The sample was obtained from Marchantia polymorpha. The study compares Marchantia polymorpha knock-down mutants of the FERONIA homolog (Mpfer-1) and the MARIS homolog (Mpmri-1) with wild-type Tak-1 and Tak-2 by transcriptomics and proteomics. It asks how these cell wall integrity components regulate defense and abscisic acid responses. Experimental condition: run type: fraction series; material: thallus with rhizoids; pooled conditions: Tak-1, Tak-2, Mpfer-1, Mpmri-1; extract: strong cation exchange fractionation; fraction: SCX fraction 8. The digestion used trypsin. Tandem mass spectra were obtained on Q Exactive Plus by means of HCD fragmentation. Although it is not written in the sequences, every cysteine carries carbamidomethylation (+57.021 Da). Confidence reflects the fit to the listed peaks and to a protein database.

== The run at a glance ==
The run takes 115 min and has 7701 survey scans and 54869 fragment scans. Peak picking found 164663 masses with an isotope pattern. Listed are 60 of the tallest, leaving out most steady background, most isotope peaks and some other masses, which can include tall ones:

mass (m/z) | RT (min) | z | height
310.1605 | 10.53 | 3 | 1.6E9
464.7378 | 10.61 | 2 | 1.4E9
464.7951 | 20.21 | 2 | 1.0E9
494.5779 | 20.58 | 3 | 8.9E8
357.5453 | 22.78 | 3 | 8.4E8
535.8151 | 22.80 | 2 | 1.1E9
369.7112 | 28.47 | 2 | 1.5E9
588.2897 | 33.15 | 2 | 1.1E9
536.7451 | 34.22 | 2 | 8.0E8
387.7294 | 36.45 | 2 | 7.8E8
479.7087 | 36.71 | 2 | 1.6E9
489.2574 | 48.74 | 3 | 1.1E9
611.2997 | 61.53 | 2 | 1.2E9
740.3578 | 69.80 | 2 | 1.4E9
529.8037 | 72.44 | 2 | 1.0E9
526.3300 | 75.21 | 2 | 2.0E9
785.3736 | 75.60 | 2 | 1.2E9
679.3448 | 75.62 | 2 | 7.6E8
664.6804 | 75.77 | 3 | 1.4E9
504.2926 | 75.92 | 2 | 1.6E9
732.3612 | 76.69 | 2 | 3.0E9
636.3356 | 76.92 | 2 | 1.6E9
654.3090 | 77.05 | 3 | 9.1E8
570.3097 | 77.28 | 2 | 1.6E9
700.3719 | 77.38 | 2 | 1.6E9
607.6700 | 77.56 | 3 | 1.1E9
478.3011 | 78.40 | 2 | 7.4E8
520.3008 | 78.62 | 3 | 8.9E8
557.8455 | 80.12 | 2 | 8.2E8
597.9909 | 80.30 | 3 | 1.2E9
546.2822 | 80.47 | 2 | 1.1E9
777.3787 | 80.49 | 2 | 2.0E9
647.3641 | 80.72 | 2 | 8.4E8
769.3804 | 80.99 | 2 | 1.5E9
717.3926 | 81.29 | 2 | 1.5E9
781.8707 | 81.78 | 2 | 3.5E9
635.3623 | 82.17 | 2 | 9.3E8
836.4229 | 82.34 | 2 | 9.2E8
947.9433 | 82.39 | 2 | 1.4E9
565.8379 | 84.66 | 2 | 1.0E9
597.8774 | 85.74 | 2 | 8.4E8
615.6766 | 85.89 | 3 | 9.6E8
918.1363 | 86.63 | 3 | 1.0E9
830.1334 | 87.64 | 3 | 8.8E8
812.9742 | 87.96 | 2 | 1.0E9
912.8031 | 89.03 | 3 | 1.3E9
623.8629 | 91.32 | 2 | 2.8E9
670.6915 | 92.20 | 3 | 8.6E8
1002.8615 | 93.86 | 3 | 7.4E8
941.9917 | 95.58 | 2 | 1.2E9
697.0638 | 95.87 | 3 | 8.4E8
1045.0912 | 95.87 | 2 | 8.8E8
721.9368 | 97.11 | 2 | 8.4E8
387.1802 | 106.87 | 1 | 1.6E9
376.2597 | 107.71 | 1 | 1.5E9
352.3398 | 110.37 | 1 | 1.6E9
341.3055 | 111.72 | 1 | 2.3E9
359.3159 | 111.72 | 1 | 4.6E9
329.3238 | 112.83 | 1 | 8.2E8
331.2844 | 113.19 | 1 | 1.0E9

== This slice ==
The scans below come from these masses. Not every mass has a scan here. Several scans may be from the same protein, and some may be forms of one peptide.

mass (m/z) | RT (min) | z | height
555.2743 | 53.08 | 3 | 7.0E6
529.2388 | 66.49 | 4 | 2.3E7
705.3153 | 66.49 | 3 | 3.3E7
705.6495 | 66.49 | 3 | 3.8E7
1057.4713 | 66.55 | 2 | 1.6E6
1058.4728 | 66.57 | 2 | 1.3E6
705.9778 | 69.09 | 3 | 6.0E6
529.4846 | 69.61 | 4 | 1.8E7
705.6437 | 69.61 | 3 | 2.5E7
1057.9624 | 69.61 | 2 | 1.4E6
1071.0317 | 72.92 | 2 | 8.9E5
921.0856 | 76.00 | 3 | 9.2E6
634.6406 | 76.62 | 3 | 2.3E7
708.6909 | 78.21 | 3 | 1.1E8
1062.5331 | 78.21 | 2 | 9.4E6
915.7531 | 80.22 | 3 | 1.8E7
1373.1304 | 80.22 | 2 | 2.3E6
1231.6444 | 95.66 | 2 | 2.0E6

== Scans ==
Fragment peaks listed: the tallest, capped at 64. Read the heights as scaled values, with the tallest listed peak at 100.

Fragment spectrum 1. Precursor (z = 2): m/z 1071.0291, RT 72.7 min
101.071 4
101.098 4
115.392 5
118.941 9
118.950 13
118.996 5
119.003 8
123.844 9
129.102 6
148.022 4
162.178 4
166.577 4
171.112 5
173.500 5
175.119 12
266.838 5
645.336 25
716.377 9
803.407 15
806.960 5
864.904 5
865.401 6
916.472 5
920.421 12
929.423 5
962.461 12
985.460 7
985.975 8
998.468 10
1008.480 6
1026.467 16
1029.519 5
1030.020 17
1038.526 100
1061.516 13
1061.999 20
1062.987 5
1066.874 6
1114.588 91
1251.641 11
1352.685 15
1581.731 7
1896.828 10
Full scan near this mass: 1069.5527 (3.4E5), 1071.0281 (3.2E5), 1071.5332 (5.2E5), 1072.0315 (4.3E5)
Peptide call: VAIQM[Oxidation]NDTHPTLSAPELMR as its M+1 isotope, 98%
Explained peaks:
  101.071 imm. Q
  171.112 b2+
  175.119 y1+
  645.336 y5+
  716.377 y6+
  803.407 y7+
  864.904 y15++
  865.401 y15++ isotope
  920.421 y16-NH3++
  962.461 b9-CH4SO+
  998.468 a9+
  1026.467 b9+
  1038.526 prec-CH4SO++
  1061.516 prec-H2O++
  1114.588 y10+
  1251.641 y11+
  1352.685 y12+

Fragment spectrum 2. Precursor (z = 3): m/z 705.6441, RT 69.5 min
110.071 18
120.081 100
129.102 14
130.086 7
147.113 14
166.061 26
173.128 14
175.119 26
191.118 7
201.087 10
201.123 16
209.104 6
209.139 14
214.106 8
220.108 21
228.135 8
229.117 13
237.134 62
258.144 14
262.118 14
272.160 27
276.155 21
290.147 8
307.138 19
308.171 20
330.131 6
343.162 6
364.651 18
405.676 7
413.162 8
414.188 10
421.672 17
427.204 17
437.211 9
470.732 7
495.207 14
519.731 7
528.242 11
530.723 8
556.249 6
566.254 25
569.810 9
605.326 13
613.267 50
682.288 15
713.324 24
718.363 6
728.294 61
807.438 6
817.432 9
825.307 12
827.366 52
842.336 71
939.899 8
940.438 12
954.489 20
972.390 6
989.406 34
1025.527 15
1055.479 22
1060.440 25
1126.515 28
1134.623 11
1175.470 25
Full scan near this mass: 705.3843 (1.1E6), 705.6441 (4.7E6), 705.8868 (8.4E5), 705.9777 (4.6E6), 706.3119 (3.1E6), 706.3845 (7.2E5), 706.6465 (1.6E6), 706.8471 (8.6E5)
Peptide call: VHAEEFNLDAFNN[Deamidated]GEHDR, 99%
Explained peaks:
  110.071 imm. H
  120.081 imm. F
  175.119 y1+
  201.087 internal AE
  201.123 internal LD-CO
  209.104 internal HA
  209.139 a2+
  214.106 y3++
  228.135 internal NL
  229.117 internal LD
  237.134 b2+
  262.118 internal FN
  290.147 y2+
  307.138 y5++
  308.171 b3+
  330.131 internal AEE
  343.162 internal NLD
  364.651 y6++
  405.676 b7-NH3++
  413.162 y7-NH3++
  414.188 b7++
  421.672 y7++
  427.204 y3+
  437.211 b4+
  470.732 b8++
  495.207 y8++
  519.731 b9-NH3++
  528.242 b9++
  530.723 y9++
  556.249 y4+
  566.254 b5+
  613.267 y5+
  713.324 b6+
  728.294 y6+
  825.307 y7-NH3+
  827.366 b7+
  842.336 y7+
  939.899 y16++
  989.406 y8+
  1055.479 b9+
  1060.440 y9+
  1126.515 b10+
  1175.470 y10+

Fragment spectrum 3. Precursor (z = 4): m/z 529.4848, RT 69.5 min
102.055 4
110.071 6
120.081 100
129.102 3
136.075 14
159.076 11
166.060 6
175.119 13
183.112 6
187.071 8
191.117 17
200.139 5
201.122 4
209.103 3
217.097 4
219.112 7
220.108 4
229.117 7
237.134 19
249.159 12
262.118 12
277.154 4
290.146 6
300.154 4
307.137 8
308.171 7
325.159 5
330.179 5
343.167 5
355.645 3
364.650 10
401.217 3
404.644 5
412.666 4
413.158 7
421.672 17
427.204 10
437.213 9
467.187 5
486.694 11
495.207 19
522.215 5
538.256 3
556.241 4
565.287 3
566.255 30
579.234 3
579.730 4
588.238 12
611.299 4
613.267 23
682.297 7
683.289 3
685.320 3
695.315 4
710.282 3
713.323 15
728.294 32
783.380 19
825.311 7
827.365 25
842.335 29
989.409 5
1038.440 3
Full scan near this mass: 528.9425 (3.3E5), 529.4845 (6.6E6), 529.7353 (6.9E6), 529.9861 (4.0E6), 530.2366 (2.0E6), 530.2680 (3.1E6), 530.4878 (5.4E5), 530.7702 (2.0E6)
Same neutral mass as scan 2, at another charge and at about the same time. Shared peaks include scan 2's y5+, y5++, y6+, y6++, y7+, y7++, y8+ and y8++.
Peptide call: VHAEEFNLDAFNN[Deamidated]GEHDR, 99%
Explained peaks:
  102.055 imm. E
  110.071 imm. H
  120.081 imm. F
  159.076 internal DA-CO
  175.119 y1+
  187.071 internal DA
  201.122 internal LD-CO
  209.103 internal HA
  219.112 b4++
  229.117 internal LD
  237.134 b2+
  262.118 internal FN
  290.146 y2+
  300.154 internal LDA
  307.137 y5++
  308.171 b3+
  355.645 y6-H2O++
  364.650 y6++
  412.666 y7-H2O++
  413.158 y7-NH3++
  421.672 y7++
  427.204 y3+
  437.213 b4+
  467.187 internal HAEE
  486.694 y8-NH3++
  495.207 y8++
  522.215 y9-NH3++
  556.241 y4+
  566.255 b5+
  579.234 y10-H2O++
  579.730 y10-NH3++
  588.238 y10++
  613.267 y5+
  695.315 b6-H2O+
  710.282 y6-H2O+
  713.323 b6+
  728.294 y6+
  825.311 y7-NH3+
  827.365 b7+
  842.335 y7+
  989.409 y8+
  1038.440 b9-NH3+

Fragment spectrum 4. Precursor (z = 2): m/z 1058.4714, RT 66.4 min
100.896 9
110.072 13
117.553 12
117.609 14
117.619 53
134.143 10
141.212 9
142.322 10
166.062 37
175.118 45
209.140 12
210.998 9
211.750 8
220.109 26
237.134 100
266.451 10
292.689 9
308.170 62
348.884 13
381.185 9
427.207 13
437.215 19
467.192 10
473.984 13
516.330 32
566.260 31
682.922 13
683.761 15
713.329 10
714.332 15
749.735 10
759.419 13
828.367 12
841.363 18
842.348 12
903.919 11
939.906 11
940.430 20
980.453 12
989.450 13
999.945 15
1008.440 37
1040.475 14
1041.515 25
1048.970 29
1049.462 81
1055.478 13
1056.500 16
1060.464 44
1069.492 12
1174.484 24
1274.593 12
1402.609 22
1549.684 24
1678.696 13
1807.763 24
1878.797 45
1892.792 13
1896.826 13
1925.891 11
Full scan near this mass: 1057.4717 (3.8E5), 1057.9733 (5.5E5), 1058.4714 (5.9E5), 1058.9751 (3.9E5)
Peptide call: VHAEEFN[Deamidated]LDAFNNGEHDR as its M+1 isotope, 60%; alternatively VHAEEFNLDAFNN[Deamidated]GEHDR as its M+1 isotope, 25%
Explained peaks, assuming the first:
  110.072 imm. H
  175.118 y1+
  209.140 a2+
  237.134 b2+
  308.170 b3+
  427.207 y3+
  437.215 b4+
  467.192 internal HAEE
  566.260 b5+
  713.329 b6+
  714.332 b6+ isotope
  828.367 b7+
  841.363 y7+
  939.906 y16++
  1008.440 y17++
  1048.970 prec-H2O++
  1049.462 prec-NH3++
  1174.484 y10+
  1274.593 b11+
  1402.609 y12+
  1549.684 y13+
  1678.696 y14+
  1807.763 y15+
  1878.797 y16+

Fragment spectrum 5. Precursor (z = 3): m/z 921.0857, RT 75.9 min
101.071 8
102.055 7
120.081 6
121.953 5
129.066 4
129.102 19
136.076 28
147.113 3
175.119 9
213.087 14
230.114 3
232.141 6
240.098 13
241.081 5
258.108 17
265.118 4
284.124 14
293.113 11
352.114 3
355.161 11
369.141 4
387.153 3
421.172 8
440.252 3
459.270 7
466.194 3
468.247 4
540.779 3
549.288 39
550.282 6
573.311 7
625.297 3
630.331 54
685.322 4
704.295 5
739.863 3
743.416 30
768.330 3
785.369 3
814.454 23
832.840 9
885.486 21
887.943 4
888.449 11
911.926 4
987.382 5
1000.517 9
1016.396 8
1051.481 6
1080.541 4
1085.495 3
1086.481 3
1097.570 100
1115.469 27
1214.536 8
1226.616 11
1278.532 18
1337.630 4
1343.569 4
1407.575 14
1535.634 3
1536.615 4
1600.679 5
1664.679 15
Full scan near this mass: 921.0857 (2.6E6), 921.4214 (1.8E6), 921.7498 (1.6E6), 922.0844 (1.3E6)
Peptide call: KFGYEM[Oxidation]EDVYEQEPDAALGNGGLGR, 99%
Explained peaks:
  101.071 imm. Q
  102.055 imm. E
  120.081 imm. F
  136.076 imm. Y
  175.119 y1+
  213.087 internal PD
  230.114 internal EQ-CO
  232.141 y2+
  240.098 internal EQ-H2O
  258.108 internal EQ
  265.118 internal YE-CO
  284.124 internal PDA
  293.113 internal YE
  355.161 internal QEP
  369.141 internal EQE-H2O
  387.153 internal EQE
  421.172 internal YEQ
  459.270 y5+
  468.247 internal PDAAL
  540.779 y12-NH3++
  549.288 y12++
  573.311 y6+
  625.297 b5+
  630.331 y7+
  704.295 b11++
  743.416 y8+
  814.454 y9+
  832.840 b13++
  885.486 y10+
  1000.517 y11+
  1016.396 b8+
  1080.541 y12-NH3+
  1097.570 y12+
  1115.469 b9+
  1214.536 b10-CH4SO+
  1226.616 y13+
  1278.532 b10+
  1407.575 b11+
  1535.634 b12+
  1600.679 b13-CH4SO+
  1664.679 b13+

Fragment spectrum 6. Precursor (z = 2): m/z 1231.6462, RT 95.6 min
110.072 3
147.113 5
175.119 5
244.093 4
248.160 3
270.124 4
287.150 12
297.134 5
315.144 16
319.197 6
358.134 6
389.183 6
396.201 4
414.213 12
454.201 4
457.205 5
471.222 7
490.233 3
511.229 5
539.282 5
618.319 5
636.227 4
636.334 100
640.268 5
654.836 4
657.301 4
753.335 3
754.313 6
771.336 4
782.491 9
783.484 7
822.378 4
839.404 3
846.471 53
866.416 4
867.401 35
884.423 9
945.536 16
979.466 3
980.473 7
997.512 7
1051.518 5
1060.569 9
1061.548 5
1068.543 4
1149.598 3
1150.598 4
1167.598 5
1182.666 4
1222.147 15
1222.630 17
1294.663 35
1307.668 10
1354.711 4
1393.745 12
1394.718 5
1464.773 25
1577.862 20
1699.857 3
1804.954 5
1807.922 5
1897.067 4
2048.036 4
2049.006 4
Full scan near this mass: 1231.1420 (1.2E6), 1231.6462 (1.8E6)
Peptide call: QWVGGENIIAVAYDVPIPGYATK as its M+1 isotope, 99%
Explained peaks:
  147.113 y1+
  244.093 internal EN
  248.160 y2+
  287.150 a2+
  297.134 b2-H2O+
  315.144 b2+
  319.197 y3+
  358.134 internal GGEN
  389.183 internal PGYA
  396.201 b3-H2O+
  414.213 b3+
  454.201 b4-NH3+
  511.229 b5-NH3+
  539.282 y5+
  618.319 y6-H2O+
  636.334 y6+
  640.268 b6-NH3+
  657.301 b6+
  753.335 b7-H2O+
  754.313 b7-NH3+
  771.336 b7+
  846.471 y8+
  866.416 b8-H2O+
  867.401 b8-NH3+
  884.423 b8+
  945.536 y9+
  980.473 b9-NH3+
  997.512 b9+
  1051.518 b10-NH3+
  1060.569 y10+
  1068.543 b10+
  1149.598 b11-H2O+
  1150.598 b11-NH3+
  1167.598 b11+
  1222.147 prec-H2O++
  1222.630 prec-NH3++
  1294.663 y12+
  1393.745 y13+
  1464.773 y14+
  1577.862 y15+
  1804.954 y17+
  1807.922 b17-H2O+
  2048.036 y20+

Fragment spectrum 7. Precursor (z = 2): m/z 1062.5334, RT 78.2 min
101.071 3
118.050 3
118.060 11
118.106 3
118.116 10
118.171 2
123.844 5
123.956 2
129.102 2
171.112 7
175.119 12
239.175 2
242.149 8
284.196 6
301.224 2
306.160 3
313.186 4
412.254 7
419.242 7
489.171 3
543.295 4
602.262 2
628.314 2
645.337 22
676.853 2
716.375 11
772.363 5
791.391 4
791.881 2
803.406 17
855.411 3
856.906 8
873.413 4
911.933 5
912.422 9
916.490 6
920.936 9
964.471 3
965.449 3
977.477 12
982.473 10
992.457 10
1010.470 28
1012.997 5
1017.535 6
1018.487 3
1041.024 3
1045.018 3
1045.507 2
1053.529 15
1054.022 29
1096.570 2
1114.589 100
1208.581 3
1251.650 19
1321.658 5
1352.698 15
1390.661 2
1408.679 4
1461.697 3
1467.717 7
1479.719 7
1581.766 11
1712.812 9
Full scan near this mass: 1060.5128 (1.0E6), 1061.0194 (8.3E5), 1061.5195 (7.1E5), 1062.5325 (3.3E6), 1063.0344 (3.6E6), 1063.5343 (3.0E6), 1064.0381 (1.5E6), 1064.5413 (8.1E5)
Peptide call: VAIQMNDTHPTLSAPELMR, 99%
Explained peaks:
  101.071 imm. Q
  171.112 b2+
  175.119 y1+
  242.149 internal IQ
  284.196 b3+
  306.160 y2+
  313.186 internal AIQ
  412.254 b4+
  419.242 y3+
  489.171 internal QMND
  543.295 b5+
  628.314 y5-NH3+
  645.337 y5+
  676.853 y12++
  716.375 y6+
  772.363 b7+
  791.391 y14++
  803.406 y7+
  856.906 y15++
  873.413 b8+
  911.933 y16-H2O++
  912.422 y16-NH3++
  916.490 y8+
  920.936 y16++
  977.477 y17++
  982.473 a9+
  992.457 b9-H2O+
  1010.470 b9+
  1012.997 y18++
  1017.535 y9+
  1053.529 prec-H2O++
  1054.022 prec-NH3++
  1096.570 y10-H2O+
  1114.589 y10+
  1208.581 b11+
  1251.650 y11+
  1321.658 b12+
  1352.698 y12+
  1408.679 b13+
  1467.717 y13+
  1479.719 b14+
  1581.766 y14+
  1712.812 y15+

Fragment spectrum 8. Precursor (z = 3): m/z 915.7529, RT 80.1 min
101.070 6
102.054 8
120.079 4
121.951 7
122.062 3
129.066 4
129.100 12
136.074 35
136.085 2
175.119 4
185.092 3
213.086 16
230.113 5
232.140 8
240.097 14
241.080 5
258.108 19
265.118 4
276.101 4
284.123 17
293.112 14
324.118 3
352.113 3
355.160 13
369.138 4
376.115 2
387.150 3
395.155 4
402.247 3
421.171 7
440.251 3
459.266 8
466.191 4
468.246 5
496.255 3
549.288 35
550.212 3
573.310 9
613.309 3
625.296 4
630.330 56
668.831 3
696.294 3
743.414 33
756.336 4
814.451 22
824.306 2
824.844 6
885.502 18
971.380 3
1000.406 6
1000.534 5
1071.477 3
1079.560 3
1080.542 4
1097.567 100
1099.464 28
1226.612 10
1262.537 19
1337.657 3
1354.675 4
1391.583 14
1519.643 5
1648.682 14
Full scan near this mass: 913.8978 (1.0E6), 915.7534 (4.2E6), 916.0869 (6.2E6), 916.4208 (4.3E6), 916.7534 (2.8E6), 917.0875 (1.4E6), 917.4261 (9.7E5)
Against scan 5, the neutral mass is about 16.00 Da lighter. Recurring here: scan 5's y5+, y6+, y7+, y8+, y9+, y12+, y12++ and y13+. Moved by the same mass, divided by the ion's charge: scan 5's b8+ to 1000.406, b10+ to 1262.537, b11+ to 1391.583, b11++ to 696.294, b12+ to 1519.643.
Peptide call: KFGYEMEDVYEQEPDAALGNGGLGR, 99%
Explained peaks:
  101.070 imm. Q
  102.054 imm. E
  120.079 imm. F
  136.074 imm. Y
  175.119 y1+
  185.092 internal PD-CO
  213.086 internal PD
  230.113 internal EQ-CO
  232.140 y2+
  240.097 internal EQ-H2O
  258.108 internal EQ
  265.118 internal YE-CO
  284.123 internal PDA
  293.112 internal YE
  355.160 internal QEP
  369.138 internal EQE-H2O
  376.115 internal MED
  387.150 internal EQE
  402.247 y4+
  421.171 internal YEQ
  459.266 y5+
  468.246 internal PDAAL
  496.255 b4+
  549.288 y12++
  550.212 internal YEQE
  573.310 y6+
  613.309 y7-NH3+
  625.296 b5+
  630.330 y7+
  668.831 y14-H2O++
  696.294 b11++
  743.414 y8+
  756.336 b6+
  814.451 y9+
  824.844 b13++
  1000.406 b8+
  1079.560 y12-H2O+
  1080.542 y12-NH3+
  1097.567 y12+
  1226.612 y13+
  1262.537 b10+
  1354.675 y14+
  1391.583 b11+
  1519.643 b12+
  1648.682 b13+

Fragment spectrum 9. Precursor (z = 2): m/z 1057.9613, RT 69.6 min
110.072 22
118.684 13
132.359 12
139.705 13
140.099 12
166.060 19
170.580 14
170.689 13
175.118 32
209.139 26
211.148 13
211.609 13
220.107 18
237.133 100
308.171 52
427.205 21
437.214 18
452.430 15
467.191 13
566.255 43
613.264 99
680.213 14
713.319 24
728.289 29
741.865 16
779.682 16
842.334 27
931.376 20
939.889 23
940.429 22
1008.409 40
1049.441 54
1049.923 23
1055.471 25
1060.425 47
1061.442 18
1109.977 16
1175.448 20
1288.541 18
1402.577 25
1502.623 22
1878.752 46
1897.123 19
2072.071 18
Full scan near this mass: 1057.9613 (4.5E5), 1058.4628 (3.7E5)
The same neutral mass as scan 3, at another charge and at about the same time. Recurring here: scan 3's b4+, b5+, b6+, y1+, y3+, y5+, y6+ and y7+.
Peptide call: VHAEEFNLDAFNN[Deamidated]GEHDR, 99%
Explained peaks:
  110.072 imm. H
  175.118 y1+
  209.139 a2+
  237.133 b2+
  308.171 b3+
  427.205 y3+
  437.214 b4+
  566.255 b5+
  613.264 y5+
  713.319 b6+
  728.289 y6+
  842.334 y7+
  931.376 y16-NH3++
  939.889 y16++
  940.429 b8+
  1008.409 y17++
  1049.441 prec-NH3++
  1055.471 b9+
  1060.425 y9+
  1175.448 y10+
  1288.541 y11+
  1402.577 y12+
  1502.623 b13+
  1878.752 y16+

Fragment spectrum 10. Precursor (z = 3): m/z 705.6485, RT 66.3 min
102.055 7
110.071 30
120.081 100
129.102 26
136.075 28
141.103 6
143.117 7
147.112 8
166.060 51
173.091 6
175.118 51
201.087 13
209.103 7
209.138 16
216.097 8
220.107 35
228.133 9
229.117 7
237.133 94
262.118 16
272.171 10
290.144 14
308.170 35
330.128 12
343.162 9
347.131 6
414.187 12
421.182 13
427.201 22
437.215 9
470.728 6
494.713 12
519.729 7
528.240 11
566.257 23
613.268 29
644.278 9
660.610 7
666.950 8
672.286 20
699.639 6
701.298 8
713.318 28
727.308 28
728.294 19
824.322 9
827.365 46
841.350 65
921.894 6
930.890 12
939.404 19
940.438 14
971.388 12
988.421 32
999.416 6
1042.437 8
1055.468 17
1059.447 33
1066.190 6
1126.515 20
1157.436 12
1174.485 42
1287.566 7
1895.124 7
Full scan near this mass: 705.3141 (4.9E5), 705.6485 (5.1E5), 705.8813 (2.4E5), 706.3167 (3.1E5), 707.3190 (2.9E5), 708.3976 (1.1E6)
Peptide call: VHAEEFNLDAFNNGEHDR as its M+1 isotope, 99%
Explained peaks:
  102.055 imm. E
  110.071 imm. H
  120.081 imm. F
  173.091 internal AE-CO
  175.118 y1+
  201.087 internal AE
  209.103 internal HA
  209.138 a2+
  228.133 internal NL
  229.117 internal LD
  237.133 b2+
  262.118 internal FN
  290.144 y2+
  308.170 b3+
  330.128 internal AEE
  343.162 internal NLD
  414.187 b7++
  421.182 y7++
  427.201 y3+
  437.215 b4+
  470.728 b8++
  494.713 y8++
  519.729 b9-NH3++
  528.240 b9++
  566.257 b5+
  613.268 y5+
  644.278 y11++
  672.286 y17+++
  699.639 prec-NH3+++
  701.298 y12++
  713.318 b6+
  727.308 y6+
  824.322 y7-NH3+
  827.365 b7+
  841.350 y7+
  930.890 y16-NH3++
  939.404 y16++
  940.438 b8+
  971.388 y8-NH3+
  988.421 y8+
  999.416 y17-NH3++
  1042.437 y9-NH3+
  1055.468 b9+
  1059.447 y9+
  1126.515 b10+
  1174.485 y10+
  1287.566 y11+

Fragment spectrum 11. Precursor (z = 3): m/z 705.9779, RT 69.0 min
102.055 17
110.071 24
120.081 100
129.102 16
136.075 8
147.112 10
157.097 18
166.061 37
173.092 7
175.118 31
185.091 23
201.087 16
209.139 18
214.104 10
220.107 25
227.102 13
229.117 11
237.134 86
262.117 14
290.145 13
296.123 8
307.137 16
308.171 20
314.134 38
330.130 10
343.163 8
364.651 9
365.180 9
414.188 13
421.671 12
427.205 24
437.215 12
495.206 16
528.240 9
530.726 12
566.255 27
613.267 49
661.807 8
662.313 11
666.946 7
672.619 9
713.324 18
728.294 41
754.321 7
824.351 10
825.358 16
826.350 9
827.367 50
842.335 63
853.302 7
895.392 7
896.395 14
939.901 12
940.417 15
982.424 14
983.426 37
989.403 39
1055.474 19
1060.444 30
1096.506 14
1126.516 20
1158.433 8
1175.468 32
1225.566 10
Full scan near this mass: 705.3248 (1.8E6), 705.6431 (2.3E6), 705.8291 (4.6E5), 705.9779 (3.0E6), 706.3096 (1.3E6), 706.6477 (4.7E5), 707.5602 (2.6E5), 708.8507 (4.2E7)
Peptide call: VHAEEFNLDAFNN[Deamidated]GEHDR as its M+1 isotope, 90%
Explained peaks:
  102.055 imm. E
  110.071 imm. H
  120.081 imm. F
  173.092 internal AE-CO
  175.118 y1+
  201.087 internal AE
  209.139 a2+
  214.104 y3++
  229.117 internal LD
  237.134 b2+
  262.117 internal FN
  290.145 y2+
  307.137 y5++
  308.171 b3+
  330.130 internal AEE
  343.163 internal NLD
  364.651 y6++
  414.188 b7++
  421.671 y7++
  427.205 y3+
  437.215 b4+
  495.206 y8++
  528.240 b9++
  530.726 y9++
  566.255 b5+
  613.267 y5+
  672.619 y17+++
  713.324 b6+
  728.294 y6+
  827.367 b7+
  842.335 y7+
  939.901 y16++
  989.403 y8+
  1055.474 b9+
  1060.444 y9+
  1126.516 b10+
  1158.433 y10-NH3+
  1175.468 y10+

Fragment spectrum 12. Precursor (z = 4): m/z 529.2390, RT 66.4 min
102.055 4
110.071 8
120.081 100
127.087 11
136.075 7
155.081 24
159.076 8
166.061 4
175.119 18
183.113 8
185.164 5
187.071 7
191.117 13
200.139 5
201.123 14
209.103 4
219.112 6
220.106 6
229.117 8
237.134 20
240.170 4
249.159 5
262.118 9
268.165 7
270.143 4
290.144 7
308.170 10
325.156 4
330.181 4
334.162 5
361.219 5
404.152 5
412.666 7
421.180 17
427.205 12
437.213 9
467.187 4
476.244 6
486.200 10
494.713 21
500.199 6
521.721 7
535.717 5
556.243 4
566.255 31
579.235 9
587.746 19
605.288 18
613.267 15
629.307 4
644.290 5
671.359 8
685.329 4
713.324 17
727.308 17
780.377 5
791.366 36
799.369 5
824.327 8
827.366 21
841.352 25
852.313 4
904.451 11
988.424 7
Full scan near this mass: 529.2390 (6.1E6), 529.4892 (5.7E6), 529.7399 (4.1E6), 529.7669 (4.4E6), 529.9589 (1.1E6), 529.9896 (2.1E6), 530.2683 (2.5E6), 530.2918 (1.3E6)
Compared with scan 9, the neutral mass is about 0.98 Da lighter. The peaks in common include that scan's b2+, b3+, b4+, b5+, b6+, y1+, y3+ and y5+. Shifted by that mass: that scan's y6+ to 727.308, y7+ to 841.352.
Peptide call: VHAEEFNLDAFNNGEHDR, 99%
Explained peaks:
  102.055 imm. E
  110.071 imm. H
  120.081 imm. F
  159.076 internal DA-CO
  175.119 y1+
  187.071 internal DA
  201.123 internal LD-CO
  209.103 internal HA
  219.112 b4++
  229.117 internal LD
  237.134 b2+
  262.118 internal FN
  290.144 y2+
  308.170 b3+
  412.666 y7-NH3++
  421.180 y7++
  427.205 y3+
  437.213 b4+
  467.187 internal HAEE
  486.200 y8-NH3++
  494.713 y8++
  521.721 y9-NH3++
  556.243 y4+
  566.255 b5+
  579.235 y10-NH3++
  587.746 y10++
  613.267 y5+
  644.290 y11++
  685.329 a6+
  713.324 b6+
  727.308 y6+
  799.369 a7+
  824.327 y7-NH3+
  827.366 b7+
  841.352 y7+
  988.424 y8+

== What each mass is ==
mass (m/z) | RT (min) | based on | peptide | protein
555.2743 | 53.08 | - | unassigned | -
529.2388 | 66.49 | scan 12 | VHAEEFNLDAFNNGEHDR | Alpha-1,4 glucan phosphorylase (A0A176WM91)
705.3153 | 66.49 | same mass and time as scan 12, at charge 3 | VHAEEFNLDAFNNGEHDR | Alpha-1,4 glucan phosphorylase (A0A176WM91)
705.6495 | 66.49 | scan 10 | VHAEEFNLDAFNNGEHDR as its M+1 isotope | Alpha-1,4 glucan phosphorylase (A0A176WM91)
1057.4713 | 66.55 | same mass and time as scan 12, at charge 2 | VHAEEFNLDAFNNGEHDR | Alpha-1,4 glucan phosphorylase (A0A176WM91)
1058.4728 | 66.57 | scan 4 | VHAEEFN[Deamidated]LDAFNNGEHDR as its M+1 isotope (uncertain) | Alpha-1,4 glucan phosphorylase (A0A176WM91)
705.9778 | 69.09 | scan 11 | VHAEEFNLDAFNN[Deamidated]GEHDR as its M+1 isotope | Alpha-1,4 glucan phosphorylase (A0A176WM91)
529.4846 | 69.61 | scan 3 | VHAEEFNLDAFNN[Deamidated]GEHDR | Alpha-1,4 glucan phosphorylase (A0A176WM91)
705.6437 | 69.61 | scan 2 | VHAEEFNLDAFNN[Deamidated]GEHDR | Alpha-1,4 glucan phosphorylase (A0A176WM91)
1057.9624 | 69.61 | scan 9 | VHAEEFNLDAFNN[Deamidated]GEHDR | Alpha-1,4 glucan phosphorylase (A0A176WM91)
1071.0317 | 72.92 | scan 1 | VAIQM[Oxidation]NDTHPTLSAPELMR as its M+1 isotope | Alpha-1,4 glucan phosphorylase (A0A176WM91)
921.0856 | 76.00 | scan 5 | KFGYEM[Oxidation]EDVYEQEPDAALGNGGLGR | Alpha-1,4 glucan phosphorylase (A0A176WM91)
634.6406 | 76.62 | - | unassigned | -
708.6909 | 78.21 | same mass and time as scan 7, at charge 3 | VAIQMNDTHPTLSAPELMR | Alpha-1,4 glucan phosphorylase (A0A176WM91)
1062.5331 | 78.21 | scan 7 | VAIQMNDTHPTLSAPELMR | Alpha-1,4 glucan phosphorylase (A0A176WM91)
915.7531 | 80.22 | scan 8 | KFGYEMEDVYEQEPDAALGNGGLGR | Alpha-1,4 glucan phosphorylase (A0A176WM91)
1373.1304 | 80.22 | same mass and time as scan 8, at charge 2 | KFGYEMEDVYEQEPDAALGNGGLGR | Alpha-1,4 glucan phosphorylase (A0A176WM91)
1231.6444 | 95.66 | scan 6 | QWVGGENIIAVAYDVPIPGYATK as its M+1 isotope | Alpha-1,4 glucan phosphorylase (A0A176WM91)

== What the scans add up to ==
- Scans 1, 2, 3, 4, 5, 6, 7, 8, 9, 10, 11 and 12: 4 peptides of Alpha-1,4 glucan phosphorylase (AXG93_4145s1050, A0A176WM91). These scans cover residues 178-202, 279-301, 313-330 and 397-415 of its 948 residues.